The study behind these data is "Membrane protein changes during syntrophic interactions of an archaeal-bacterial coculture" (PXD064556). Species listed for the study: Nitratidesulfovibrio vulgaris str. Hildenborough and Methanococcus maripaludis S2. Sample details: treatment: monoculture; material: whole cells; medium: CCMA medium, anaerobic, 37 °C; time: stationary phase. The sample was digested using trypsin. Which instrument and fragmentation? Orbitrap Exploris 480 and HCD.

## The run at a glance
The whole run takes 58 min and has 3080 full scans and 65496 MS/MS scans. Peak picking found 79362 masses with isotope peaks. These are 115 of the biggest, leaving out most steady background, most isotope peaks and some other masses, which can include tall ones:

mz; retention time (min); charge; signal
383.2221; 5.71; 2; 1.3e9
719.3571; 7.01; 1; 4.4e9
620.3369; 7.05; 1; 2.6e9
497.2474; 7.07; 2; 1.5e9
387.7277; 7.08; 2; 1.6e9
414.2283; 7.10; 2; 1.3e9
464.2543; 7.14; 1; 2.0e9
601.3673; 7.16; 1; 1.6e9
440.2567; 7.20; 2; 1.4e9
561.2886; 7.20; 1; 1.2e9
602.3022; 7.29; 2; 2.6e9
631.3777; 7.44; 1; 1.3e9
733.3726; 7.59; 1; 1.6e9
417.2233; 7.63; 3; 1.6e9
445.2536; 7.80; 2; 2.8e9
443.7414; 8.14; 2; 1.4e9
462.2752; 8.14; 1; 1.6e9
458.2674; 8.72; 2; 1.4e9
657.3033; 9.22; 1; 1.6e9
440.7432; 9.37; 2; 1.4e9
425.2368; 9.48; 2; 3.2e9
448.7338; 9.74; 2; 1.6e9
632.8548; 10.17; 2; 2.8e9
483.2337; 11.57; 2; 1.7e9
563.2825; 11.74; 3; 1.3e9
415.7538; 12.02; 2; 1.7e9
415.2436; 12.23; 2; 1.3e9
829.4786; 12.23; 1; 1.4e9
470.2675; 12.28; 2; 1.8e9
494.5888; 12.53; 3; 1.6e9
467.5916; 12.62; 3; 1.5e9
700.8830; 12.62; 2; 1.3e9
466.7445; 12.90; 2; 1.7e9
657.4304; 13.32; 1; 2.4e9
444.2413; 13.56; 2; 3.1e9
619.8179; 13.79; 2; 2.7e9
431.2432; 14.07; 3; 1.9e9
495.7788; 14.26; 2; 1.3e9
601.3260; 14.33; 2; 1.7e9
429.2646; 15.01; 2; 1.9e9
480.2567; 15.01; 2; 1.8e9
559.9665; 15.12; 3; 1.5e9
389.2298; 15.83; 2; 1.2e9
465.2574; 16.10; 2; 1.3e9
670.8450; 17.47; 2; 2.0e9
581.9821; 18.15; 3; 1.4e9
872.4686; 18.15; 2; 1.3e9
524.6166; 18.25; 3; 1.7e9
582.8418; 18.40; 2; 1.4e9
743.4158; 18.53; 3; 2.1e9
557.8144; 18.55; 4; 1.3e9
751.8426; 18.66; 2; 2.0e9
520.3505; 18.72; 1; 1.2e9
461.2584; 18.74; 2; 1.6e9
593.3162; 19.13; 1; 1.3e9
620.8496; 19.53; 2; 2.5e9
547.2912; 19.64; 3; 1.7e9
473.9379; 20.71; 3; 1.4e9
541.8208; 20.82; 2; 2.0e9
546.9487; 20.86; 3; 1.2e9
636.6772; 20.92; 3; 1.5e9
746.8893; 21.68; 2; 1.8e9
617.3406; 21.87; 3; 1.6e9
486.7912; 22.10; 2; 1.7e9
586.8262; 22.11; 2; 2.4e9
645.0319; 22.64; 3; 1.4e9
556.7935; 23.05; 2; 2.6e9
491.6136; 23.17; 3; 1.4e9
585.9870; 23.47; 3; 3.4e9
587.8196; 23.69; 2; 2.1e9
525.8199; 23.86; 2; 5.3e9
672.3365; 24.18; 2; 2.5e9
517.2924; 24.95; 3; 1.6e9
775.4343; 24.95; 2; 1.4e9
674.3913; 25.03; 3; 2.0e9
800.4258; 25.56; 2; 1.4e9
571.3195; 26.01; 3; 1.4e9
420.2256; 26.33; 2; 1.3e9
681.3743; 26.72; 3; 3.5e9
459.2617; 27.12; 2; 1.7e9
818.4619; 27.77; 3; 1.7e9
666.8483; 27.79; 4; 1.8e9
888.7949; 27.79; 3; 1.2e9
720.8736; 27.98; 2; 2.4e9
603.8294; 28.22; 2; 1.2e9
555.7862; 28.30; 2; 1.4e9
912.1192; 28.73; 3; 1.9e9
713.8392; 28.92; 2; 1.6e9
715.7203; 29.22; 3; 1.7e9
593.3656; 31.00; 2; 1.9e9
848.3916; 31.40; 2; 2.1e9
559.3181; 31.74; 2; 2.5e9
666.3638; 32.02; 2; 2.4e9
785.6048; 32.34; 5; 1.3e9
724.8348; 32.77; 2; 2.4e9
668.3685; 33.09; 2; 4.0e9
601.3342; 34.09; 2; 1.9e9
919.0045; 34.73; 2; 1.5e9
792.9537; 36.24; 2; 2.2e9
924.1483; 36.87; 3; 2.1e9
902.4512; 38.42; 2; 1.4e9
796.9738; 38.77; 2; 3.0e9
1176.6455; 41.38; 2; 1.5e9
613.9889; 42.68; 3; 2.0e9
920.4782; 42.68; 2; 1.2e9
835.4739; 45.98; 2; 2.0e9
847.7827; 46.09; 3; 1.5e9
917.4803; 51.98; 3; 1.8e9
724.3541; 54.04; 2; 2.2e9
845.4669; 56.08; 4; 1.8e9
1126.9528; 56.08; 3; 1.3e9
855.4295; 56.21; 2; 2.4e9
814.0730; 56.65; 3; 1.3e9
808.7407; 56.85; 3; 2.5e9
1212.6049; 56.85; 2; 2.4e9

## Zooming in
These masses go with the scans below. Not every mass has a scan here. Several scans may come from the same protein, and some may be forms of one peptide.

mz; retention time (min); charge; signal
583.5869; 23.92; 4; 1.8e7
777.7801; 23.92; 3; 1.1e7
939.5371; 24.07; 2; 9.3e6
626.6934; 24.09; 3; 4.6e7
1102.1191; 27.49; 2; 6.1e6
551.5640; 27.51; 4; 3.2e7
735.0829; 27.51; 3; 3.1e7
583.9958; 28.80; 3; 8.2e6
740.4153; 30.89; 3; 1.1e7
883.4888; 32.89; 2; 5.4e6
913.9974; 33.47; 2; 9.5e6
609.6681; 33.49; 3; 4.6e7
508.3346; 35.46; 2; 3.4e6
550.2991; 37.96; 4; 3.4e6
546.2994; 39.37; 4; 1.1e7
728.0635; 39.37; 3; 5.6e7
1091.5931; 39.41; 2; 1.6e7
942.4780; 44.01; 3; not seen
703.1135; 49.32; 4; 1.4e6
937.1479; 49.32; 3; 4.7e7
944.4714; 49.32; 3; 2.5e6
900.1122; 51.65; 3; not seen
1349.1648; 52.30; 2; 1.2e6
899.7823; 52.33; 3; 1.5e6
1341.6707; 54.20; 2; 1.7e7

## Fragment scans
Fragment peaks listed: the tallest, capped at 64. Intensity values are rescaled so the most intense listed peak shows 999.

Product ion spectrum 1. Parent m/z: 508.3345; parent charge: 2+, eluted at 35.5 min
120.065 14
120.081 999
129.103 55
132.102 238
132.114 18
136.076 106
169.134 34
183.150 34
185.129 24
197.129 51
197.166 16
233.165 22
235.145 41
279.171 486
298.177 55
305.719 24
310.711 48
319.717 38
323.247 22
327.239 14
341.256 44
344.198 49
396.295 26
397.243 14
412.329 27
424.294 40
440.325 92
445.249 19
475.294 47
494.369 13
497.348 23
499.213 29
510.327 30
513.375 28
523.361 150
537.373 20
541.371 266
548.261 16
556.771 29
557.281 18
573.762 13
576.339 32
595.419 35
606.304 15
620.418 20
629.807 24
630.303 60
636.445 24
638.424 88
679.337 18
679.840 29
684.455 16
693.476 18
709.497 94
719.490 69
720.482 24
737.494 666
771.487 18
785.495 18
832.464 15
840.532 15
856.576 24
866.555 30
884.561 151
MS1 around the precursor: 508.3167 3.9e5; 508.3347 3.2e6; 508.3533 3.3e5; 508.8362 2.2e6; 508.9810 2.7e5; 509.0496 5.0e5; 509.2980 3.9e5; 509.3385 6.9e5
Interpreted peaks:
132.10: y1 +L
279.17: y2 +F
475.29: y4 +PV
576.34: y5 +T
341.26: b3 +KVI
440.33: b4 +V
541.37: b5 +T
638.42: b6 +P
319.72: b6++
737.49: b7 +V
884.56: b8 +F
323.25: b3-H2O
523.36: b5-H2O
620.42: b6-H2O
310.71: b6-H2O++
719.49: b7-H2O
866.56: b8-H2O
412.33: a4
513.38: a5
709.50: a7
169.13: PV-CO internal
197.13: PV internal
298.18: VTP internal
344.20: PVF internal
397.24: VTPV internal
445.25: TPVF internal
120.08: imm(F)
Likeliest peptide: KVIVTPVFL 99%
Source protein: Sirohydrochlorin cobaltochelatase (cbiX, P61819)

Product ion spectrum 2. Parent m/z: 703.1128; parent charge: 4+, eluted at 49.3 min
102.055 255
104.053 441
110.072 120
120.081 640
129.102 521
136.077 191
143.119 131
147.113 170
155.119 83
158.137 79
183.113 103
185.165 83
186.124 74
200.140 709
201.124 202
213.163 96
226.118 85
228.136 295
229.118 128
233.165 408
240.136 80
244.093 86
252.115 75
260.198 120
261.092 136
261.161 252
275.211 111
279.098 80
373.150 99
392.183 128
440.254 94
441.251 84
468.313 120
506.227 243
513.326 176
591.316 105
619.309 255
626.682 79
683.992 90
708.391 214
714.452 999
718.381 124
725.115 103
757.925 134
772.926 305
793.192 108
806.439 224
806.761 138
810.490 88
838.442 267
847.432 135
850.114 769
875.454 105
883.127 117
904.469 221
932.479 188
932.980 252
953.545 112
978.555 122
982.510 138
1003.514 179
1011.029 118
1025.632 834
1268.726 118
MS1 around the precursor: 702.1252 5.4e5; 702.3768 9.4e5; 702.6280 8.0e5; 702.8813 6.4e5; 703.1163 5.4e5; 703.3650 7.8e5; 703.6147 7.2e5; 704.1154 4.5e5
Interpreted peaks:
147.11: y1 +K
275.21: y2 +K
714.45: y6
1025.63: y9 +PTI
513.33: y9++
1268.73: y11 +NE
708.39: y12++ +F
772.93: y13++ +E
838.44: y14++ +M
932.48: y16++ +GM
228.14: b2 +NI
506.23: b4 +YD
619.31: b5 +I
718.38: b6 +V
847.43: b7 +E
1003.51: b9 +VG
129.10: y1-H2O
200.14: a2
591.32: a5
185.17: IV-CO internal
201.12: DI-CO internal
213.16: IV internal
226.12: PQ internal
229.12: DI internal
244.09: NE internal
261.09: ME internal
279.10: YD internal
392.18: IYD internal
440.25: TIPQ internal
102.06: imm(E)
104.05: imm(M)
120.08: imm(F)
136.08: imm(Y)
932.98: y16++ isotope
Likeliest peptide: NIYDIVEVGMMEFNEPTIPQTIKK 99%
Source protein: Sirohydrochlorin cobaltochelatase (cbiX, P61819)

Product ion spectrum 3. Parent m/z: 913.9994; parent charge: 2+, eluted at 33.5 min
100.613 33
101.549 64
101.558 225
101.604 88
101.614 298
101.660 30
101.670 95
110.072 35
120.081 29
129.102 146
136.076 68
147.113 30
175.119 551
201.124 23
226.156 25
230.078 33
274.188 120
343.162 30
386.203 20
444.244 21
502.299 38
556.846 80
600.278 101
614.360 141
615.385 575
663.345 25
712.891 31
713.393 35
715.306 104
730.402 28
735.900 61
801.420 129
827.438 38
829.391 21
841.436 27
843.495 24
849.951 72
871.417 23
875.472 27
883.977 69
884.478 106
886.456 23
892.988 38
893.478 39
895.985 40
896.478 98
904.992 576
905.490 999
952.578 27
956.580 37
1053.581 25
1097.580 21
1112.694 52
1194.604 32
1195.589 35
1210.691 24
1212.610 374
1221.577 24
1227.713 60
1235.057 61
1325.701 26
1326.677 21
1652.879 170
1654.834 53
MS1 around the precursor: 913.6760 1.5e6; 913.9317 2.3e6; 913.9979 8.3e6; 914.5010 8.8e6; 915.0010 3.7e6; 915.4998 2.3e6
Interpreted peaks:
175.12: y1 +R
502.30: y4 +VLD
615.39: y5 +I
730.40: y6 +D
843.50: y7 +I
956.58: y8 +I
1112.69: y9 +R
556.85: y9++
1227.71: y10 +D
614.36: y10++
735.90: y13++ +GAD
801.42: y14++ +M
849.95: y15++ +P
226.16: b2 +KP
600.28: b6
715.31: b7 +D
871.42: b8 +R
1097.58: b10 +II
1212.61: b11 +D
1325.70: b12 +I
663.35: b12++
712.89: b13++ +V
1652.88: b15 +LD
386.20: y3-NH3
713.39: y6-NH3
1210.69: y10-NH3
841.44: y15-NH3++
1194.60: b11-H2O
1195.59: b11-NH3
904.99: p-H2O++
905.49: p-NH3++
Likeliest peptide: KPMGADDRIIDIVLDR 99%
Source protein: Sirohydrochlorin cobaltochelatase (cbiX, P61819)

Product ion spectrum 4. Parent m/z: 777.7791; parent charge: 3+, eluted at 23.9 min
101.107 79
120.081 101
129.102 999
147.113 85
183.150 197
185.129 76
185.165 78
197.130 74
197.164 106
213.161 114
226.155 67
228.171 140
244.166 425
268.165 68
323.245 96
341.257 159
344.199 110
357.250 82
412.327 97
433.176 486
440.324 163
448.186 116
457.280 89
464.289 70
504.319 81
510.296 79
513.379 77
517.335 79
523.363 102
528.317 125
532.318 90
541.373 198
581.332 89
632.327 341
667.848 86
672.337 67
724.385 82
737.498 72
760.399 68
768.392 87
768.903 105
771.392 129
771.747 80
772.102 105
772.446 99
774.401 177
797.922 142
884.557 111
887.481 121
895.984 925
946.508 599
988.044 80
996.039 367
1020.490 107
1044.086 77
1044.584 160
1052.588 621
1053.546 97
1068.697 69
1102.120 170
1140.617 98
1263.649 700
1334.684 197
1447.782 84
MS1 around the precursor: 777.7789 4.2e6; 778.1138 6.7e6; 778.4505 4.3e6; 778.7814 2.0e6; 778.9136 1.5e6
Relative to scan 1, the neutral mass is about 1315.66 Da heavier. Shared peaks include that scan's b3, b4, b5, b7 and b8. Moved by the same mass: that scan's y1 to 1447.78 (y13 here).
Interpreted peaks:
147.11: y1 +K
244.17: y2 +P
357.25: y3 +I
1263.65: y11
632.33: y11++
1334.68: y12 +A
667.85: y12++
1447.78: y13 +L
724.39: y13++
797.92: y14++ +F
895.98: y16++ +PV
946.51: y17++ +T
996.04: y18++ +V
1052.59: y19++ +I
1102.12: y20++ +V
228.17: b2 +KV
341.26: b3 +I
440.32: b4 +V
541.37: b5 +T
737.50: b7 +PV
884.56: b8 +F
1068.70: b10 +LA
988.04: b18++
1044.58: b19++ +I
129.10: y1-H2O
226.16: y2-H2O
323.25: b3-H2O
523.36: b5-H2O
101.11: a1
412.33: a4
513.38: a5
772.10: p-NH3+++
185.13: LA internal
185.17: VI-CO internal
197.13: PV internal
213.16: VI internal
344.20: PVF internal
457.28: PVFL internal
528.32: PVFLA internal
120.08: imm(F)
Likeliest peptide: KVIVTPVFLAPGNHTERDIPK 99%
Source protein: Sirohydrochlorin cobaltochelatase (cbiX, P61819)

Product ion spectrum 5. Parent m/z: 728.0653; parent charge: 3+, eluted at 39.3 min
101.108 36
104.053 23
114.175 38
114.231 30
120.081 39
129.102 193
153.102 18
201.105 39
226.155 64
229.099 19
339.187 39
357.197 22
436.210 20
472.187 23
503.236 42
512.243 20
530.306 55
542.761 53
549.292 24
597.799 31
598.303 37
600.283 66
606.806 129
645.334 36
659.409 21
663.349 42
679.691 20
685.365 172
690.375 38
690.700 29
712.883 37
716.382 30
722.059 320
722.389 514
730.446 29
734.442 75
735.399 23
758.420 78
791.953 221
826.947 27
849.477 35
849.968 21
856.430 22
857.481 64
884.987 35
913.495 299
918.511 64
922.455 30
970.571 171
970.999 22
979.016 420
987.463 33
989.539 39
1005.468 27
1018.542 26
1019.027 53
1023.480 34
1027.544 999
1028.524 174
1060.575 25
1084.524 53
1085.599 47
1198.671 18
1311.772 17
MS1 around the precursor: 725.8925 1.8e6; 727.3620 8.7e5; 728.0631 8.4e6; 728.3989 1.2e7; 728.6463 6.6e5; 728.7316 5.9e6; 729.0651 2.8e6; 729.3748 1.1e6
Compared with scan 3, this peptide measures about 355.19 Da heavier. The peaks in common include that scan's b2, b6, b12++ and b13++. Moved by the same mass: scan 3's y1 to 530.31 (y5 here), y4 to 857.48 (y8 here), y5 to 970.57 (y9 here), y6 to 1085.60 (y10 here), y7 to 1198.67 (y11 here).
Interpreted peaks:
530.31: y5
645.33: y6 +D
758.42: y7 +L
857.48: y8 +V
970.57: y9 +I
1085.60: y10 +D
1198.67: y11 +I
1311.77: y12 +I
734.44: y13++ +R
791.95: y14++ +D
884.99: y16++ +AD
913.50: y17++ +G
979.02: y18++ +M
1027.54: y19++ +P
685.37: y19+++
226.16: b2 +KP
357.20: b3 +M
600.28: b6 +GAD
436.21: b8++ +DR
549.29: b10++ +II
606.81: b11++ +D
663.35: b12++ +I
712.88: b13++ +V
826.95: b15++ +LD
1018.54: y19-H2O++
1019.03: y19-NH3++
339.19: b3-H2O
597.80: b11-H2O++
101.11: a1
722.06: p-H2O+++
722.39: p-NH3+++
201.11: PM-CO internal
229.10: PM internal
472.19: PMGAD internal
104.05: imm(M)
598.30: b11-H2O++ isotope
Likeliest peptide: KPMGADDRIIDIVLDRANGL 99%
Source protein: Sirohydrochlorin cobaltochelatase (cbiX, P61819)
Probable co-eluting peptide: FAIRDMGMTVAAGMAIQVTAK (3+, m/z 728.05): y6 659.41, y7 730.45, y9 918.51, b9 1023.48

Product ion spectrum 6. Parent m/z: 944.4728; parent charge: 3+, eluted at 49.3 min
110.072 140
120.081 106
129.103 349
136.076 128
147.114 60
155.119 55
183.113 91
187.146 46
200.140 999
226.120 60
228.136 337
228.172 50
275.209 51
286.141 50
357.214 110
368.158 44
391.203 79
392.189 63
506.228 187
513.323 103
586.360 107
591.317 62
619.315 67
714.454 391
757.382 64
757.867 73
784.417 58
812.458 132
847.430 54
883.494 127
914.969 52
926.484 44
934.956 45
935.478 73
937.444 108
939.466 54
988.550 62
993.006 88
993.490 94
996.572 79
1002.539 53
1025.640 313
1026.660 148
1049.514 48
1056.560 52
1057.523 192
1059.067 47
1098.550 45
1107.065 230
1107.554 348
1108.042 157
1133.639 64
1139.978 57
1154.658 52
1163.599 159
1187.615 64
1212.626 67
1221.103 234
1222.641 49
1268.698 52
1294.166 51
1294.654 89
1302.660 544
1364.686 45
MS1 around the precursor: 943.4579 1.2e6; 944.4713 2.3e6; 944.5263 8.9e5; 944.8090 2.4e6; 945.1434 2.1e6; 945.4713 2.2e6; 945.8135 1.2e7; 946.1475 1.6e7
Against scan 2, this peptide measures about 21.97 Da heavier. The peaks in common include scan 2's b4, b5, b7, y1, y2, y6, y9 and y9++.
Interpreted peaks:
147.11: y1 +K
275.21: y2 +K
714.45: y6
1025.64: y9 +PTI
513.32: y9++
914.97: y15++
993.01: y17++ +VG
1057.52: y18++ +E
1107.07: y19++ +V
1163.60: y20++ +I
1221.10: y21++ +D
1302.66: y22++ +Y
228.14: b2 +NI
391.20: b3 +Y
506.23: b4 +D
619.32: b5 +I
847.43: b7 +VE
129.10: y1-H2O
934.96: y16-NH3++
1098.55: y19-NH3++
200.14: a2
591.32: a5
226.12: PQ internal
286.14: EVG internal
120.08: imm(F)
136.08: imm(Y)
Likeliest peptide: NIYDIVEVGMMEFNEPTIPQTIKK with a sodium ion in place of a proton (+21.982 Da); the site is not settled 90%
Source protein: Sirohydrochlorin cobaltochelatase (cbiX, P61819)

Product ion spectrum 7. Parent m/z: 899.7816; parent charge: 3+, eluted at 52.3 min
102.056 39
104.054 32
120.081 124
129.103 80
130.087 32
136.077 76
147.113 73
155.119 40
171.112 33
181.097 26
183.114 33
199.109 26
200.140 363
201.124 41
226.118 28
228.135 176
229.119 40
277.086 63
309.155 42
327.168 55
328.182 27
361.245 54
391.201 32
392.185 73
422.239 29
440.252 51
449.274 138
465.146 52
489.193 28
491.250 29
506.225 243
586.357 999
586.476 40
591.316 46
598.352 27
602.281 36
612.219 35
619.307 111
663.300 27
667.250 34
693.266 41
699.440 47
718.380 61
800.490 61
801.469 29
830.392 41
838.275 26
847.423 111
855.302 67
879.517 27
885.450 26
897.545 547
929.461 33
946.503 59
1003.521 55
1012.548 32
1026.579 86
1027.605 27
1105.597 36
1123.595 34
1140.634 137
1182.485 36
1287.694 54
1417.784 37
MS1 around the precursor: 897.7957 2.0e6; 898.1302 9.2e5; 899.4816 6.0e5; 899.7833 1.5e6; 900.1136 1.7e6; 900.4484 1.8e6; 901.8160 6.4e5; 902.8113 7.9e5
Compared with scan 2, the neutral mass is about 112.10 Da lighter. Shared peaks include that scan's b2, b4, b5, b6, b7, b9 and y1.
Interpreted peaks:
147.11: y1 +K
361.25: y3 +TI
586.36: y5 +PQ
699.44: y6 +I
800.49: y7 +T
897.55: y8 +P
449.27: y8++
1026.58: y9 +E
1140.63: y10 +N
1287.69: y11 +F
228.14: b2 +NI
391.20: b3 +Y
506.23: b4 +D
619.31: b5 +I
718.38: b6 +V
847.42: b7 +E
946.50: b8 +V
1003.52: b9 +G
129.10: y1-H2O
130.09: y1-NH3
1123.60: y10-NH3
489.19: b4-NH3
602.28: b5-NH3
830.39: b7-NH3
929.46: b8-NH3
200.14: a2
591.32: a5
171.11: PT-CO internal
181.10: PT-H2O internal
199.11: PT internal
201.12: DI-CO internal
226.12: PQ internal
229.12: DI internal
277.09: M[+15.9949]E internal
309.16: PQT-H2O internal
327.17: PQT internal
392.19: IYD internal
440.25: TIPQ internal
465.15: GMM[+15.9949]E internal
491.25: YDIV internal
102.06: imm(E)
104.05: imm(M)
120.08: imm(F)
136.08: imm(Y)
Likeliest peptide: NIYDIVEVGMM[+15.9949]EFNEPTIPQTIK 55%; alternatively NIYDIVEVGM[+15.9949]MEFNEPTIPQTIK 45%
Positional isomers that this scan does not fully resolve.
Source protein: Sirohydrochlorin cobaltochelatase (cbiX, P61819)

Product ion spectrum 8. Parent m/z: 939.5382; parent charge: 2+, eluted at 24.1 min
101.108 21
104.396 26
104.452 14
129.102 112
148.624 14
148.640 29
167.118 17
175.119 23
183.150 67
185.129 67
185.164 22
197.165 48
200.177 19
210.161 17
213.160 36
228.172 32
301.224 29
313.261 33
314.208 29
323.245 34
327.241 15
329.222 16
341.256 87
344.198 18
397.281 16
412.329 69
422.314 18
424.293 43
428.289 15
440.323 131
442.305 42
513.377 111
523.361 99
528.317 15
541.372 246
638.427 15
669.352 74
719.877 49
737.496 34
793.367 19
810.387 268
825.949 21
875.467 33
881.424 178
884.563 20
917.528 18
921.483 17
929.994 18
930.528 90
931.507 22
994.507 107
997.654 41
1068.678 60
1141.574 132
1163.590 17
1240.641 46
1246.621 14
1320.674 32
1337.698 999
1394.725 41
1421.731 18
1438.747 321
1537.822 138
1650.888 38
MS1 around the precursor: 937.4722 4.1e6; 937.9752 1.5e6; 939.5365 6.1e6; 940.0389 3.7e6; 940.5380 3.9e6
Compared with scan 4, the neutral mass is about 453.25 Da lighter. The peaks in common include that scan's b2, b3, b4, b5, b7, b8 and b10. Moved by the same mass, divided by the ion's charge: that scan's y11 to 810.39 (y7 here), y12 to 881.42 (y8 here), y13 to 994.51 (y9 here), y16++ to 669.35 (y12++ here), y17++ to 719.88 (y13++ here).
Interpreted peaks:
175.12: y1 +R
810.39: y7
881.42: y8 +A
994.51: y9 +L
1141.57: y10 +F
1240.64: y11 +V
1337.70: y12 +P
669.35: y12++
1438.75: y13 +T
719.88: y13++
1537.82: y14 +V
1650.89: y15 +I
825.95: y15++
228.17: b2 +KV
341.26: b3 +I
440.32: b4 +V
541.37: b5 +T
638.43: b6 +P
737.50: b7 +V
884.56: b8 +F
997.65: b9 +L
1068.68: b10 +A
793.37: y7-NH3
1320.67: y12-NH3
1421.73: y13-NH3
210.16: b2-H2O
323.25: b3-H2O
422.31: b4-H2O
523.36: b5-H2O
101.11: a1
200.18: a2
313.26: a3
412.33: a4
513.38: a5
930.53: p-H2O++
185.13: LA internal
185.16: VI-CO internal
213.16: VI internal
314.21: IVT internal
344.20: PVF internal
528.32: PVFLA internal
Likeliest peptide: KVIVTPVFLAPGNHTER 99%
Source protein: Sirohydrochlorin cobaltochelatase (cbiX, P61819)

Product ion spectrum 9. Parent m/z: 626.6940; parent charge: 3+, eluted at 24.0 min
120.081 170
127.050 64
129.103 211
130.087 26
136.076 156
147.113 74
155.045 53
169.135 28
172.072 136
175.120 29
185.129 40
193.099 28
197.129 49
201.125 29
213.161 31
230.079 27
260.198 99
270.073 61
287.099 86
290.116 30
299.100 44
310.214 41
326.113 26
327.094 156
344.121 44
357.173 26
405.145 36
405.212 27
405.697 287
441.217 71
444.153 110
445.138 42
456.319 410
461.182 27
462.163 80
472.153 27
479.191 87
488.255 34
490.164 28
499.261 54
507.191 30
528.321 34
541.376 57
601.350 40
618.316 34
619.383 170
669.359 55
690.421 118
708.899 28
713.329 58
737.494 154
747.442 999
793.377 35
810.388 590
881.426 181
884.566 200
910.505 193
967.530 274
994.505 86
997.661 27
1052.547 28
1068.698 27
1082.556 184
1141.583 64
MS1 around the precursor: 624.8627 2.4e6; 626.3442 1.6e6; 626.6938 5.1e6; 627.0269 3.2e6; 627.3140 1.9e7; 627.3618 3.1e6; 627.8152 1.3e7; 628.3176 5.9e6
The same neutral mass as scan 8, in a different charge state and at about the same time. Recurring here: that scan's b9, b10, y1, y7, y8, y9, y10 and y12++.
Interpreted peaks:
175.12: y1 +R
405.21: y3 +TE
713.33: y6 +GNH
357.17: y6++
810.39: y7 +P
405.70: y7++
881.43: y8 +A
441.22: y8++
994.51: y9 +L
1141.58: y10 +F
669.36: y12++ +PV
541.38: b5
737.49: b7 +PV
884.57: b8 +F
997.66: b9 +L
1068.70: b10 +A
793.38: y7-NH3
528.32: PVFLA internal
120.08: imm(F)
Likeliest peptide: KVIVTPVFLAPGNHTER 99%
Source protein: Sirohydrochlorin cobaltochelatase (cbiX, P61819)
Probable co-eluting peptide: GNDGYGAYPVLK (2+, m/z 627.31): y1 147.11, b2 172.07, y2 260.20, b3 287.10, b4 344.12, y4 456.32, y5 619.38, y6 690.42, y7 747.44, y8 910.51, y9 967.53, y10 1082.56

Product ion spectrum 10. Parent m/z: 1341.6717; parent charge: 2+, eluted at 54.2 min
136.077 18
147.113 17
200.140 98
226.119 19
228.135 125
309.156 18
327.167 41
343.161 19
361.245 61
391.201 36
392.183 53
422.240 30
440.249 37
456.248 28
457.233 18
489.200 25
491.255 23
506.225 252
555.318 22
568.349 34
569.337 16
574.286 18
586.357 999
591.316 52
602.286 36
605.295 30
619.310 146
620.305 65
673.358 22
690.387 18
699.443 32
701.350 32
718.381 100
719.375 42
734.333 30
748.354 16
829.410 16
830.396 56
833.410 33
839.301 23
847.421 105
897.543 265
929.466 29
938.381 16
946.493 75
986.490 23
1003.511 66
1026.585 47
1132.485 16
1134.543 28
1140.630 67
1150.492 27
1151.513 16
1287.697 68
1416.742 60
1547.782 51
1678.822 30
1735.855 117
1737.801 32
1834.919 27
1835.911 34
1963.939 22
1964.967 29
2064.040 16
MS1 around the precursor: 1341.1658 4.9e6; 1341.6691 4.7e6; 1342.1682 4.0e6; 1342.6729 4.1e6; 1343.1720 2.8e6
Interpreted peaks:
147.11: y1 +K
361.25: y3 +TI
586.36: y5 +PQ
699.44: y6 +I
897.54: y8 +PT
1026.59: y9 +E
1140.63: y10 +N
1287.70: y11 +F
1416.74: y12 +E
1547.78: y13 +M
1678.82: y14 +M
1735.86: y15 +G
1834.92: y16 +V
1963.94: y17 +E
228.14: b2 +NI
391.20: b3 +Y
506.23: b4 +D
619.31: b5 +I
718.38: b6 +V
847.42: b7 +E
946.49: b8 +V
1003.51: b9 +G
1134.54: b10 +M
568.35: y5-H2O
489.20: b4-NH3
602.29: b5-NH3
701.35: b6-NH3
829.41: b7-H2O
830.40: b7-NH3
929.47: b8-NH3
986.49: b9-NH3
200.14: a2
591.32: a5
690.39: a6
226.12: PQ internal
309.16: PQT-H2O internal
327.17: PQT internal
392.18: IYD internal
440.25: TIPQ internal
457.23: DIVE internal
491.26: YDIV internal
136.08: imm(Y)
1835.91: y16 isotope
Likeliest peptide: NIYDIVEVGMMEFNEPTIPQTIK with an M+1 precursor 90%
Source protein: Sirohydrochlorin cobaltochelatase (cbiX, P61819)

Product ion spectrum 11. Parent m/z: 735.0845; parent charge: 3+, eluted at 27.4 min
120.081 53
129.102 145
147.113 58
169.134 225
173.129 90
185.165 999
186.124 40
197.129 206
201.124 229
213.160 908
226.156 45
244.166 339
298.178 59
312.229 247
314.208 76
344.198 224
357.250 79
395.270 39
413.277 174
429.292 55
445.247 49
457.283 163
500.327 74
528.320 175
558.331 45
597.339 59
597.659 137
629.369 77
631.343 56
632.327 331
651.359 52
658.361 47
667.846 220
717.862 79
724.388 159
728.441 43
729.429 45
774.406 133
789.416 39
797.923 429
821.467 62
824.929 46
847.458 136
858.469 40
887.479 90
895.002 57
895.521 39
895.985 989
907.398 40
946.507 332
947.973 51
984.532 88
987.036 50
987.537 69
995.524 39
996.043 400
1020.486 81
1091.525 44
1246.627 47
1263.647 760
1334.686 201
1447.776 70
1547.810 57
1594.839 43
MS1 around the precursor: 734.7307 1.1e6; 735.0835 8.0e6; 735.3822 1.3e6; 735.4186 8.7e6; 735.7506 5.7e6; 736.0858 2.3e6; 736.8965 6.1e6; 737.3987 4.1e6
Relative to scan 4, the neutral mass is about 128.08 Da lighter. Shared peaks include that scan's y12, y12++, y13, y13++, y14++, y16++, y17++ and y18++.
Interpreted peaks:
147.11: y1 +K
244.17: y2 +P
357.25: y3 +I
858.47: y7
995.52: y8 +H
1263.65: y11 +PGN
632.33: y11++
1334.69: y12 +A
667.85: y12++
1447.78: y13 +L
724.39: y13++
1594.84: y14 +F
797.92: y14++
847.46: y15++ +V
895.99: y16++ +P
946.51: y17++ +T
631.34: y17+++
996.04: y18++ +V
213.16: b2 +VI
312.23: b3 +V
413.28: b4 +T
129.10: y1-H2O
226.16: y2-H2O
1246.63: y11-NH3
789.42: y14-NH3++
987.04: y18-H2O++
987.54: y18-NH3++
395.27: b4-H2O
185.17: a2
169.13: PV-CO internal
173.13: VT-CO internal
197.13: PV internal
201.12: VT internal
298.18: VTP internal
314.21: IVT internal
344.20: PVF internal
445.25: TPVF internal
457.28: PVFL internal
528.32: PVFLA internal
120.08: imm(F)
Likeliest peptide: VIVTPVFLAPGNHTERDIPK 99%
Source protein: Sirohydrochlorin cobaltochelatase (cbiX, P61819)

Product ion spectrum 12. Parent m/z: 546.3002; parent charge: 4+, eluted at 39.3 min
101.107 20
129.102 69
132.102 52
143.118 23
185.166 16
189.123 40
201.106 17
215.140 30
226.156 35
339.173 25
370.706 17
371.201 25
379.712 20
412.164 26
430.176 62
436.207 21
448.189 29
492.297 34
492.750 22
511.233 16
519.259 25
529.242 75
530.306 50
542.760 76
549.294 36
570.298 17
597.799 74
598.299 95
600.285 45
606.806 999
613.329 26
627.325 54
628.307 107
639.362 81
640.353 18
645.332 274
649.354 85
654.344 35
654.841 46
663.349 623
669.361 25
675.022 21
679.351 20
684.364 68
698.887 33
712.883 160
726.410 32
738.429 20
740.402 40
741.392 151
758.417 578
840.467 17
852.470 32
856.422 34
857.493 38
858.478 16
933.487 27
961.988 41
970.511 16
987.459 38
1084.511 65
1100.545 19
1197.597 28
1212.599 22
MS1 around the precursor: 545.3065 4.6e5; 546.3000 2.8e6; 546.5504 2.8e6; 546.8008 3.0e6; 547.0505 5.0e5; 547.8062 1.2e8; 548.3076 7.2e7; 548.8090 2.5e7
The same neutral mass as scan 5, at another charge and at about the same time. The peaks in common include that scan's b10++, b11++, b12++, b13++, y5, y6, y7 and y8.
Interpreted peaks:
132.10: y1 +L
189.12: y2 +G
530.31: y5 +RAN
645.33: y6 +D
758.42: y7 +L
379.71: y7++
857.49: y8 +V
226.16: b2 +KP
600.29: b6
436.21: b8++ +DR
492.75: b9++ +I
549.29: b10++ +I
1212.60: b11 +D
606.81: b11++
663.35: b12++ +I
712.88: b13++ +V
684.36: b19+++
627.33: y6-H2O
628.31: y6-NH3
740.40: y7-H2O
741.39: y7-NH3
370.71: y7-H2O++
371.20: y7-NH3++
597.80: b11-H2O++
598.30: b11-NH3++
654.34: b12-H2O++
654.84: b12-NH3++
101.11: a1
Likeliest peptide: KPMGADDRIIDIVLDRANGL 98%
Source protein: Sirohydrochlorin cobaltochelatase (cbiX, P61819)

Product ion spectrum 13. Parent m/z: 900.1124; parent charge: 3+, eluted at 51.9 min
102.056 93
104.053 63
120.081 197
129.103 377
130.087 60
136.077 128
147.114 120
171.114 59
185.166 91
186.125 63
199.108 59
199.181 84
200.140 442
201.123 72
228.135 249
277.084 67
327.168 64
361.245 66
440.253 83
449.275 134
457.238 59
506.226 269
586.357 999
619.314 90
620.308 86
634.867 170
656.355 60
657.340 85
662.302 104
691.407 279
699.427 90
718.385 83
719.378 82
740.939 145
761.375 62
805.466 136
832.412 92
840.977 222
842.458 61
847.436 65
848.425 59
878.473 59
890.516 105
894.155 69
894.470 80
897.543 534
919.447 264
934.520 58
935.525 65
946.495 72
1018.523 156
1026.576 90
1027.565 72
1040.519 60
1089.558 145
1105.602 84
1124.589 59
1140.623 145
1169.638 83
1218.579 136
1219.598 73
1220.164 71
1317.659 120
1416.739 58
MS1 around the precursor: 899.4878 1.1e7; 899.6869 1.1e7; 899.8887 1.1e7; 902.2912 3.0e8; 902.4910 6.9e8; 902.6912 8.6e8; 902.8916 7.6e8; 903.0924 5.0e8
Interpreted peaks:
147.11: y1 +K
361.25: y3 +TI
586.36: y5 +PQ
897.54: y8 +PTI
449.28: y8++
1026.58: y9 +E
1140.62: y10 +N
1416.74: y12 +EF
228.14: b2 +NI
506.23: b4 +YD
619.31: b5 +I
718.39: b6 +V
847.44: b7 +E
946.50: b8 +V
129.10: y1-H2O
130.09: y1-NH3
200.14: a2
171.11: PT-CO internal
199.11: PT internal
327.17: PQT internal
440.25: TIPQ internal
102.06: imm(E)
104.05: imm(M)
120.08: imm(F)
136.08: imm(Y)
Likeliest peptide: NIYDIVEVGM[+15.9949]MEFNEPTIPQTIK with an M+1 precursor 90%
Source protein: Sirohydrochlorin cobaltochelatase (cbiX, P61819)

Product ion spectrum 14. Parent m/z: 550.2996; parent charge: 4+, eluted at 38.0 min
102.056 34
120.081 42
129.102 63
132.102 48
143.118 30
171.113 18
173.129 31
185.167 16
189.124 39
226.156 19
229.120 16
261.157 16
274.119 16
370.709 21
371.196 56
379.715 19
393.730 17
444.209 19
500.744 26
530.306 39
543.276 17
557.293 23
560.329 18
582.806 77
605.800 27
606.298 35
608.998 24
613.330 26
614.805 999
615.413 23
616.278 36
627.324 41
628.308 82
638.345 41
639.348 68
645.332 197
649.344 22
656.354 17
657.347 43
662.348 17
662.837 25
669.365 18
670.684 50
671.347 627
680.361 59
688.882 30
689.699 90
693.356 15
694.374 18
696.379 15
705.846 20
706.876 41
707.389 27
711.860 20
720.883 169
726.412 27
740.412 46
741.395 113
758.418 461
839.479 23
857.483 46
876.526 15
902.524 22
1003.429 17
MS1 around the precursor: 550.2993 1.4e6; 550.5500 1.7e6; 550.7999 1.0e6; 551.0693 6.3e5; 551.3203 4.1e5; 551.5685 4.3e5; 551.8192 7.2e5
Compared with scan 5, this peptide measures about 16.00 Da heavier. Shared peaks include that scan's b2, y5, y6, y7 and y8. Moved by the same mass, divided by the ion's charge: that scan's b6 to 616.28, b8++ to 444.21, b10++ to 557.29, b11++ to 614.81, b12++ to 671.35.
Interpreted peaks:
132.10: y1 +L
189.12: y2 +G
530.31: y5 +RAN
645.33: y6 +D
758.42: y7 +L
379.72: y7++
857.48: y8 +V
226.16: b2 +KP
616.28: b6
444.21: b8++ +DR
500.74: b9++ +I
557.29: b10++ +I
614.81: b11++ +D
671.35: b12++ +I
720.88: b13++ +V
609.00: b16+++ +LDR
670.68: b18+++ +AN
689.70: b19+++ +G
171.11: y2-H2O
627.32: y6-H2O
628.31: y6-NH3
740.41: y7-H2O
741.40: y7-NH3
370.71: y7-H2O++
371.20: y7-NH3++
839.48: y8-H2O
605.80: b11-H2O++
606.30: b11-NH3++
662.35: b12-H2O++
662.84: b12-NH3++
229.12: ID internal
Likeliest peptide: KPM[+15.9949]GADDRIIDIVLDRANGL 99%
Source protein: Sirohydrochlorin cobaltochelatase (cbiX, P61819)

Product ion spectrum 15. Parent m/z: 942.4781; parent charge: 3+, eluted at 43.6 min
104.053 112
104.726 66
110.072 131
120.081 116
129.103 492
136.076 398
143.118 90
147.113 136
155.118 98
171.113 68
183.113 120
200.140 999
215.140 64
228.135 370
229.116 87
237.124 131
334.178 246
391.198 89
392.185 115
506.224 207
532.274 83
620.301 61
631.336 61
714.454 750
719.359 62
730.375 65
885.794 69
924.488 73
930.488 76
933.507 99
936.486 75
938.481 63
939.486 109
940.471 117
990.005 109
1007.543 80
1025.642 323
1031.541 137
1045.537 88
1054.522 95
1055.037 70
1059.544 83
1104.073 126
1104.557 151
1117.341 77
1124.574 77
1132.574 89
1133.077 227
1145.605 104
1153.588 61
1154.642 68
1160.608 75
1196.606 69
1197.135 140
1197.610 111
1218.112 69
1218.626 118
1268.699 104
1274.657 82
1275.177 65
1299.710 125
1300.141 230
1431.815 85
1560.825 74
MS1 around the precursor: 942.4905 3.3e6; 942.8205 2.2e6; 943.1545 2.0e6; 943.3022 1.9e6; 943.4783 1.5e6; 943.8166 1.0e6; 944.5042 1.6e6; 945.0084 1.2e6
Interpreted peaks:
147.11: y1 +K
714.45: y6
1025.64: y9 +PTI
1268.70: y11 +NE
940.47: y16++
990.01: y17++ +V
1054.52: y18++ +E
1104.07: y19++ +V
1160.61: y20++ +I
1218.11: y21++ +D
228.14: b2 +NI
391.20: b3 +Y
506.22: b4 +D
129.10: y1-H2O
1045.54: y18-H2O++
200.14: a2
936.49: p-H2O+++
215.14: TI internal
392.19: IYD internal
104.05: imm(M)
120.08: imm(F)
136.08: imm(Y)
Likeliest peptide: NIYDIVEVGMM[+15.9949]EFNEPTIPQTIKK 45%; alternatively NIYDIVEVGM[+15.9949]MEFNEPTIPQTIKK 45%
Positional isomers that this scan does not fully resolve.
Source protein: Sirohydrochlorin cobaltochelatase (cbiX, P61819)
Probable co-eluting peptide: AVYVKFEISQELEEKTAEVVANAEK (3+, m/z 942.16): b2 171.11, b3 334.18, y5 532.27, y9 930.49, y10 1031.54

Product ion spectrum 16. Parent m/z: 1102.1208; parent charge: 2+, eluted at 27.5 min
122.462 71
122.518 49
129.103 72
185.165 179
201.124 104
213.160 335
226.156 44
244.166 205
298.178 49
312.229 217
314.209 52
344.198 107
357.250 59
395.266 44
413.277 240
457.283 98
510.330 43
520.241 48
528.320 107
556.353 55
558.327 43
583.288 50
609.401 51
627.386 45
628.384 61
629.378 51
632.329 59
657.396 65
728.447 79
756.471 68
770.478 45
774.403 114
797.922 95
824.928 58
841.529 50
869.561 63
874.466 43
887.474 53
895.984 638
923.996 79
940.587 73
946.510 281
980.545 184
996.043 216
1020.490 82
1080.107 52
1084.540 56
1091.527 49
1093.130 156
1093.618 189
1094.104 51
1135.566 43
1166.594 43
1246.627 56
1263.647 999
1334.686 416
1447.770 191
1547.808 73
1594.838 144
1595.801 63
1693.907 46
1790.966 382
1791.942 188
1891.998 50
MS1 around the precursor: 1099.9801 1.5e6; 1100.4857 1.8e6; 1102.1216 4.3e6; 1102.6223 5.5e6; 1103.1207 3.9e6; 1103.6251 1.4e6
The same neutral mass as scan 11, in a different charge state and at about the same time. The peaks in common include scan 11's y11++, y12, y13, y14, y14++, y16++, y17++ and y18++.
Interpreted peaks:
244.17: y2 +PK
357.25: y3 +I
628.38: y5 +RD
1166.59: y10
1263.65: y11 +P
632.33: y11++
1334.69: y12 +A
1447.77: y13 +L
1594.84: y14 +F
797.92: y14++
1693.91: y15 +V
1790.97: y16 +P
895.98: y16++
1892.00: y17 +T
946.51: y17++
996.04: y18++ +V
213.16: b2 +VI
312.23: b3 +V
413.28: b4 +T
510.33: b5 +P
609.40: b6 +V
756.47: b7 +F
940.59: b9 +LA
924.00: b17++
980.55: b18++ +I
129.10: y1-H2O
226.16: y2-H2O
1246.63: y11-NH3
887.47: y16-NH3++
395.27: b4-H2O
185.17: a2
201.12: VT internal
298.18: VTP internal
314.21: IVT internal
344.20: PVF internal
457.28: PVFL internal
528.32: PVFLA internal
Likeliest peptide: VIVTPVFLAPGNHTERDIPK 99%
Source protein: Sirohydrochlorin cobaltochelatase (cbiX, P61819)

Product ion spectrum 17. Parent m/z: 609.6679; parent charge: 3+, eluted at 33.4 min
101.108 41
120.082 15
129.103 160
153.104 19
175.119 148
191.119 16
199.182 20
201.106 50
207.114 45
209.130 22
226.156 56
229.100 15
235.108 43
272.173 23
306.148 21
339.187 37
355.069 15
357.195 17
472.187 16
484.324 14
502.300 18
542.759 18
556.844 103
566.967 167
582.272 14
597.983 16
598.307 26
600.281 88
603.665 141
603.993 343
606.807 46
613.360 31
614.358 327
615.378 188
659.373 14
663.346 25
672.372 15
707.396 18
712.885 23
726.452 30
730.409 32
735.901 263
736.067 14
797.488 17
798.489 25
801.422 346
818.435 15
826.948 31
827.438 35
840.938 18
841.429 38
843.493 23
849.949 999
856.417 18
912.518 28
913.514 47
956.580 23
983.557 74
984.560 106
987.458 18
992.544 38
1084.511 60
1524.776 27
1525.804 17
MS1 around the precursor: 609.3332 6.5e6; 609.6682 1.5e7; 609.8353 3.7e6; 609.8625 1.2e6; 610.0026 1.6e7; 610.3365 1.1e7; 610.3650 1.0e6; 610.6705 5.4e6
Same neutral mass as scan 3, in a different charge state and at about the same time. The peaks in common include scan 3's y6, y7, y8, y9++, y10++, y13++, y14++ and y15++.
Interpreted peaks:
175.12: y1 +R
502.30: y4 +VLD
615.38: y5 +I
730.41: y6 +D
843.49: y7 +I
956.58: y8 +I
556.84: y9++ +R
614.36: y10++ +D
707.40: y12++ +AD
735.90: y13++ +G
801.42: y14++ +M
849.95: y15++ +P
566.97: y15+++
226.16: b2 +KP
357.20: b3 +M
600.28: b6 +GAD
606.81: b11++
663.35: b12++ +I
712.89: b13++ +V
826.95: b15++ +LD
840.94: y15-H2O++
841.43: y15-NH3++
209.13: b2-NH3
339.19: b3-H2O
582.27: b6-H2O
818.44: b15-NH3++
101.11: a1
603.67: p-H2O+++
603.99: p-NH3+++
201.11: PM-CO internal
229.10: PM internal
472.19: PMGAD internal
Likeliest peptide: KPMGADDRIIDIVLDR 99%
Source protein: Sirohydrochlorin cobaltochelatase (cbiX, P61819)

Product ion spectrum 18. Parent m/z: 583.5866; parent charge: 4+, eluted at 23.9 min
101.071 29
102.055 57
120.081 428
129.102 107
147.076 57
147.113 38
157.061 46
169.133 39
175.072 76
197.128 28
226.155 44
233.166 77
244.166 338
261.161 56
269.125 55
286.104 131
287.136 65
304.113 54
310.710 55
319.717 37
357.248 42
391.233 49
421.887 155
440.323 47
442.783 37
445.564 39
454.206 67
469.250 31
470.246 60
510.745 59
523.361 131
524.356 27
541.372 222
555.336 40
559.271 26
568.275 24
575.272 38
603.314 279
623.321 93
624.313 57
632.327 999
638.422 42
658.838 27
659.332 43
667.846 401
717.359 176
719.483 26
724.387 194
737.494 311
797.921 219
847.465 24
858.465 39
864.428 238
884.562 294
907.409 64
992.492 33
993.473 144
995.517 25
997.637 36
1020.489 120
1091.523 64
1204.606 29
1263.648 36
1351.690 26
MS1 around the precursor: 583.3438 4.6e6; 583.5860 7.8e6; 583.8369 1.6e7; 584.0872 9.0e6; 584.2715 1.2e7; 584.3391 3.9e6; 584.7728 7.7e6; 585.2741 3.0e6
Same neutral mass as scan 4, at another charge and at about the same time. The peaks in common include scan 4's y1, y2, y3, y11, y11++, y12++, y13++ and y14++.
Interpreted peaks:
147.11: y1 +K
244.17: y2 +P
357.25: y3 +I
858.47: y7
995.52: y8 +H
1263.65: y11 +PGN
632.33: y11++
421.89: y11+++
667.85: y12++ +A
445.56: y12+++
724.39: y13++ +L
797.92: y14++ +F
847.47: y15++ +V
440.32: b4
541.37: b5 +T
638.42: b6 +P
319.72: b6++
737.49: b7 +V
884.56: b8 +F
442.78: b8++
997.64: b9 +L
129.10: y1-H2O
226.16: y2-H2O
623.32: y11-H2O++
658.84: y12-H2O++
659.33: y12-NH3++
523.36: b5-H2O
310.71: b6-H2O++
719.48: b7-H2O
169.13: PV-CO internal
197.13: PV internal
233.17: FL-CO internal
261.16: FL internal
269.13: PGN internal
102.06: imm(E)
120.08: imm(F)
Likeliest peptide: KVIVTPVFLAPGNHTERDIPK 99%
Source protein: Sirohydrochlorin cobaltochelatase (cbiX, P61819)
Probable co-eluting peptide: SSEFNPDFPK (2+, m/z 584.27): b2 175.07, b3 304.11, y3 391.23, y5 603.31, y6 717.36, y7 864.43, y8 993.47

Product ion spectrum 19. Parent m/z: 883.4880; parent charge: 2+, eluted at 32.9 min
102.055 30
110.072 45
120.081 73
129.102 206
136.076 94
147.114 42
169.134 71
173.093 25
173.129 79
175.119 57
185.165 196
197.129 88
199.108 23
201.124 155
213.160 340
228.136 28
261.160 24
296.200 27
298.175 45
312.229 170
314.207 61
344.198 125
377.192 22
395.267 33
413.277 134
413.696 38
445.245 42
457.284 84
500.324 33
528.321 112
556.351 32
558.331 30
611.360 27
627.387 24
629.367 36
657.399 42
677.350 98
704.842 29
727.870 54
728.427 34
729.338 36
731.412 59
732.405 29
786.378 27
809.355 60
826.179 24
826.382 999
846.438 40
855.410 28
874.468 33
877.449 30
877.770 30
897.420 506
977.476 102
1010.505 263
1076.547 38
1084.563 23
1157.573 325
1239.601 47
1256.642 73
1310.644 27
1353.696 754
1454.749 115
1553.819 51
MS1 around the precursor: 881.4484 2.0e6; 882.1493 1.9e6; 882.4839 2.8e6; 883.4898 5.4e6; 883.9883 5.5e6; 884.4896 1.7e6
Interpreted peaks:
175.12: y1 +R
826.38: y7
897.42: y8 +A
1010.51: y9 +L
1157.57: y10 +F
1256.64: y11 +V
1353.70: y12 +P
677.35: y12++
1454.75: y13 +T
727.87: y13++
1553.82: y14 +V
213.16: b2 +VI
312.23: b3 +V
413.28: b4 +T
809.36: y7-NH3
395.27: b4-H2O
185.17: a2
169.13: PV-CO internal
173.13: VT-CO internal
197.13: PV internal
199.11: TP internal
201.12: VT internal
261.16: FL internal
296.20: IVT-H2O internal
298.18: VTP internal
314.21: IVT internal
344.20: PVF internal
445.25: TPVF internal
457.28: PVFL internal
528.32: PVFLA internal
102.06: imm(E)
110.07: imm(H)
120.08: imm(F)
Likeliest peptide: VIVTPVFLAPGNH[+15.9949]TER 45%; alternatively VIVTPVFLAP[+15.9949]GNHTER 25%
Positional isomers that this scan does not fully resolve.
Source protein: Sirohydrochlorin cobaltochelatase (cbiX, P61819), if the peptide is right

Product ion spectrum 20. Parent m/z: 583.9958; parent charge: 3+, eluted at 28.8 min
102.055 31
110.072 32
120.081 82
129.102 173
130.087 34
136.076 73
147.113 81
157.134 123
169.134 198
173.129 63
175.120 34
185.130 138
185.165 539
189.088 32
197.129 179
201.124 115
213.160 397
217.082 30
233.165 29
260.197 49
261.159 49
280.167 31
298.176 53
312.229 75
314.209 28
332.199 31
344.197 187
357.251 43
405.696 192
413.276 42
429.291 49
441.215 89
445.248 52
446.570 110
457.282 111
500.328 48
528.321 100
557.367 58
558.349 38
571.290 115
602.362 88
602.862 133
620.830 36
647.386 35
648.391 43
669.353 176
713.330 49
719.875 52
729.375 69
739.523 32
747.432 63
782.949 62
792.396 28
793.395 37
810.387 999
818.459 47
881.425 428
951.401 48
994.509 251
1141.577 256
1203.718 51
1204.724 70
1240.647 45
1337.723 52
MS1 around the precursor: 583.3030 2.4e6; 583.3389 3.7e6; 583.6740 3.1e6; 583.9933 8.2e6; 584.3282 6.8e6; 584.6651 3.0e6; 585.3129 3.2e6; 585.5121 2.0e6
Compared with scan 9, the neutral mass is about 128.09 Da lighter. The peaks in common include scan 9's y6, y7, y7++, y8, y8++, y9, y10 and y12++. Moved by the same mass: that scan's b5 to 413.28 (b4 here).
Interpreted peaks:
175.12: y1 +R
713.33: y6
810.39: y7 +P
405.70: y7++
881.43: y8 +A
441.22: y8++
994.51: y9 +L
1141.58: y10 +F
571.29: y10++
1240.65: y11 +V
620.83: y11++
669.35: y12++ +P
719.88: y13++ +T
213.16: b2 +VI
312.23: b3 +V
413.28: b4 +T
185.17: a2
157.13: LA-CO internal
169.13: PV-CO internal
173.13: VT-CO internal
185.13: LA internal
197.13: PV internal
201.12: VT internal
233.17: FL-CO internal
261.16: FL internal
280.17: VTP-H2O internal
298.18: VTP internal
314.21: IVT internal
332.20: FLA internal
344.20: PVF internal
445.25: TPVF internal
457.28: PVFL internal
528.32: PVFLA internal
102.06: imm(E)
110.07: imm(H)
120.08: imm(F)
Likeliest peptide: VIVTPVFLAPGNHTER 99%
Source protein: Sirohydrochlorin cobaltochelatase (cbiX, P61819)

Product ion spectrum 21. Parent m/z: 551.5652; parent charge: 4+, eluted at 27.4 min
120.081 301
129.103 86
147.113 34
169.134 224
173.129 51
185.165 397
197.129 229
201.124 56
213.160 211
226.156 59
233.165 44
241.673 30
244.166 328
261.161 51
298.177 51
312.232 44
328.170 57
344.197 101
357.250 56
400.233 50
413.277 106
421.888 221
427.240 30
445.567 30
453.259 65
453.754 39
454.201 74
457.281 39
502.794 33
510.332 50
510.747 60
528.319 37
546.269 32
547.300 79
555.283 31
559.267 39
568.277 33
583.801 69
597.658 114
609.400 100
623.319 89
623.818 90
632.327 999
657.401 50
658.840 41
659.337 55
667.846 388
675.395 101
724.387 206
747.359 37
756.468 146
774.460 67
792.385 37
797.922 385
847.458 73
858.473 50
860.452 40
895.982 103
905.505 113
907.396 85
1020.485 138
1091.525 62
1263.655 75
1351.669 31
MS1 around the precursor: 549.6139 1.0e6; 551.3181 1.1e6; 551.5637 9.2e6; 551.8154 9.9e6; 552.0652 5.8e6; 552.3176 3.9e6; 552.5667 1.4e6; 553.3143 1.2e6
Same neutral mass as scan 11, in a different charge state and at about the same time. Shared peaks include scan 11's y7, y11, y11++, y12++, y13++, y14++, y15++ and y16++.
Interpreted peaks:
147.11: y1 +K
244.17: y2 +P
357.25: y3 +I
858.47: y7
583.80: y10++ +GNH
1263.66: y11 +P
632.33: y11++
421.89: y11+++
667.85: y12++ +A
445.57: y12+++
724.39: y13++ +L
797.92: y14++ +F
847.46: y15++ +V
895.98: y16++ +P
597.66: y16+++
213.16: b2 +VI
312.23: b3 +V
413.28: b4 +T
510.33: b5 +P
609.40: b6 +V
756.47: b7 +F
129.10: y1-H2O
226.16: y2-H2O
623.32: y11-H2O++
623.82: y11-NH3++
658.84: y12-H2O++
659.34: y12-NH3++
185.17: a2
547.30: p-NH3++++
169.13: PV-CO internal
173.13: VT-CO internal
197.13: PV internal
201.12: VT internal
233.17: FL-CO internal
261.16: FL internal
298.18: VTP internal
344.20: PVF internal
457.28: PVFL internal
528.32: PVFLA internal
120.08: imm(F)
Likeliest peptide: VIVTPVFLAPGNHTERDIPK 99%
Source protein: Sirohydrochlorin cobaltochelatase (cbiX, P61819)

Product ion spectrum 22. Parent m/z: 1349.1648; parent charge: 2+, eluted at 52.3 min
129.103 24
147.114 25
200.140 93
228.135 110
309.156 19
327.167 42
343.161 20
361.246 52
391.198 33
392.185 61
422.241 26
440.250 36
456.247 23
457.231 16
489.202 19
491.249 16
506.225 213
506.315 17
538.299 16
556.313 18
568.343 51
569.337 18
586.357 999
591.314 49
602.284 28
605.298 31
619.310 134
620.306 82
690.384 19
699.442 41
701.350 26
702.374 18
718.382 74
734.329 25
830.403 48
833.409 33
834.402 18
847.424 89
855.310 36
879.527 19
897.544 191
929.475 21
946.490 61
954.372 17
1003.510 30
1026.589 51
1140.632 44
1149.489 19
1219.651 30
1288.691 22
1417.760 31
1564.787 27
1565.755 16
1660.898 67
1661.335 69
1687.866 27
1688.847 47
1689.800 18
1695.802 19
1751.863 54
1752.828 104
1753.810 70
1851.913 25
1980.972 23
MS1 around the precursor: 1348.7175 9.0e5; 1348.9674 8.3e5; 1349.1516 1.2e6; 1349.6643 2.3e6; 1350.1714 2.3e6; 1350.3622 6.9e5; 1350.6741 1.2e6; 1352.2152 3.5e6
Against scan 2, this peptide measures about 112.11 Da lighter. Recurring here: that scan's b2, b4, b5, b6, b7, b9 and y1.
Interpreted peaks:
147.11: y1 +K
361.25: y3 +TI
586.36: y5 +PQ
699.44: y6 +I
897.54: y8 +PT
1026.59: y9 +E
1140.63: y10 +N
228.14: b2 +NI
391.20: b3 +Y
506.23: b4 +D
619.31: b5 +I
718.38: b6 +V
847.42: b7 +E
946.49: b8 +V
1003.51: b9 +G
129.10: y1-H2O
568.34: y5-H2O
569.34: y5-NH3
879.53: y8-H2O
489.20: b4-NH3
602.28: b5-NH3
701.35: b6-NH3
830.40: b7-NH3
200.14: a2
591.31: a5
690.38: a6
309.16: PQT-H2O internal
327.17: PQT internal
392.19: IYD internal
440.25: TIPQ internal
457.23: DIVE internal
491.25: YDIV internal
Likeliest peptide: NIYDIVEVGMM[+15.9949]EFNEPTIPQTIK 60%; alternatively NIYDIVEVGM[+15.9949]MEFNEPTIPQTIK 40%
Positional isomers that this scan does not fully resolve.
Source protein: Sirohydrochlorin cobaltochelatase (cbiX, P61819)

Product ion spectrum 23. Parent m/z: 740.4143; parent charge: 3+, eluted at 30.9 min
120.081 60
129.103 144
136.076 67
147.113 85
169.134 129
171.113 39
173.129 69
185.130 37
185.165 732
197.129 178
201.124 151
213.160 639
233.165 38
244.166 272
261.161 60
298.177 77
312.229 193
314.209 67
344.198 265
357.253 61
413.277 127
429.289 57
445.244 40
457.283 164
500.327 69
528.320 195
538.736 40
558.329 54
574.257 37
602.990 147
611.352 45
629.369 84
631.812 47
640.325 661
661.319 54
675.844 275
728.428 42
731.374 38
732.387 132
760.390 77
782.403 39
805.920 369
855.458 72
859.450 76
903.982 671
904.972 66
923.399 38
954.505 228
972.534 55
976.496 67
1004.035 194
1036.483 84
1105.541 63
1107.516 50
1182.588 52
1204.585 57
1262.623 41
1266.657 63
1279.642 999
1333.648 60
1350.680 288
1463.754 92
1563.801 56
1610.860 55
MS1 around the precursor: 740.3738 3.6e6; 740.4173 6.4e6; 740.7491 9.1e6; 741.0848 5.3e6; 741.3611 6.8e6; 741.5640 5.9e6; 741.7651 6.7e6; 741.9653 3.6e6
Relative to scan 21, the neutral mass is about 15.99 Da heavier. Recurring here: that scan's b2, b3, b4, y1, y2 and y3. Shifted by that mass, divided by the ion's charge: scan 21's y11 to 1279.64, y11++ to 640.33, y12++ to 675.84, y13++ to 732.39, y14++ to 805.92.
Interpreted peaks:
147.11: y1 +K
244.17: y2 +P
357.25: y3 +I
1182.59: y10
1279.64: y11 +P
640.33: y11++
1350.68: y12 +A
675.84: y12++
1463.75: y13 +L
732.39: y13++
805.92: y14++ +F
855.46: y15++ +V
903.98: y16++ +P
954.51: y17++ +T
1004.04: y18++ +V
213.16: b2 +VI
312.23: b3 +V
413.28: b4 +T
129.10: y1-H2O
611.35: y5-NH3
1262.62: y11-NH3
631.81: y11-NH3++
1333.65: y12-NH3
185.17: a2
169.13: PV-CO internal
173.13: VT-CO internal
185.13: LA internal
197.13: PV internal
201.12: VT internal
233.17: FL-CO internal
261.16: FL internal
298.18: VTP internal
314.21: IVT internal
344.20: PVF internal
445.24: TPVF internal
457.28: PVFL internal
528.32: PVFLA internal
120.08: imm(F)
Likeliest peptide: VIVTPVFLAPGNH[+15.9949]TERDIPK 55%; alternatively VIVTPVFLAP[+15.9949]GNHTERDIPK 15%
Positional isomers that this scan does not fully resolve.
Source protein: Sirohydrochlorin cobaltochelatase (cbiX, P61819), if the peptide is right

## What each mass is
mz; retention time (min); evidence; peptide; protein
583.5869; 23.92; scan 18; KVIVTPVFLAPGNHTERDIPK; cbiX
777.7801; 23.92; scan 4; KVIVTPVFLAPGNHTERDIPK; cbiX
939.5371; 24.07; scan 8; KVIVTPVFLAPGNHTER; cbiX
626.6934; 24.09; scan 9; KVIVTPVFLAPGNHTER; cbiX
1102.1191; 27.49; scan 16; VIVTPVFLAPGNHTERDIPK; cbiX
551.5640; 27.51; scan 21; VIVTPVFLAPGNHTERDIPK; cbiX
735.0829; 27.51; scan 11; VIVTPVFLAPGNHTERDIPK; cbiX
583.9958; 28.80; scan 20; VIVTPVFLAPGNHTER; cbiX
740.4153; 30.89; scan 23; VIVTPVFLAPGNH[+15.9949]TERDIPK (uncertain); cbiX, if the peptide is right
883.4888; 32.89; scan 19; VIVTPVFLAPGNH[+15.9949]TER (only a guess); cbiX, if the peptide is right
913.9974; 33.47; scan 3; KPMGADDRIIDIVLDR; cbiX
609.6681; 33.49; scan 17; KPMGADDRIIDIVLDR; cbiX
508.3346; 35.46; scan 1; KVIVTPVFL; cbiX
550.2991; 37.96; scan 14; KPM[+15.9949]GADDRIIDIVLDRANGL; cbiX
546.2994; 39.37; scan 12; KPMGADDRIIDIVLDRANGL; cbiX
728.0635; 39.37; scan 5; KPMGADDRIIDIVLDRANGL; cbiX
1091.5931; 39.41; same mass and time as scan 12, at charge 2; KPMGADDRIIDIVLDRANGL; cbiX
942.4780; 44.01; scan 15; NIYDIVEVGMM[+15.9949]EFNEPTIPQTIKK (site uncertain); cbiX
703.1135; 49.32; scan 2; NIYDIVEVGMMEFNEPTIPQTIKK; cbiX
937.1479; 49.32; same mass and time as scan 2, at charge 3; NIYDIVEVGMMEFNEPTIPQTIKK; cbiX
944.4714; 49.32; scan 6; NIYDIVEVGMMEFNEPTIPQTIKK + a sodium ion in place of a proton (+21.982 Da) (site open); cbiX
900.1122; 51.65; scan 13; NIYDIVEVGM[+15.9949]MEFNEPTIPQTIK with an M+1 precursor; cbiX
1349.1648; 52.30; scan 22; NIYDIVEVGMM[+15.9949]EFNEPTIPQTIK (site uncertain); cbiX
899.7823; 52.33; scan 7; NIYDIVEVGMM[+15.9949]EFNEPTIPQTIK (site uncertain); cbiX
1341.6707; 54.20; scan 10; NIYDIVEVGMMEFNEPTIPQTIK with an M+1 precursor; cbiX

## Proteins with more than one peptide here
- Scans 1, 2, 3, 4, 5, 6, 7, 8, 9, 10, 11, 12, 13, 14, 15, 16, 17, 18, 20, 21 and 22: 9 peptides of Sirohydrochlorin cobaltochelatase (cbiX, P61819). These scans cover residues 31-54, 62-82 and 125-144 of its 144 residues. Scans 19 and 23 may belong here too.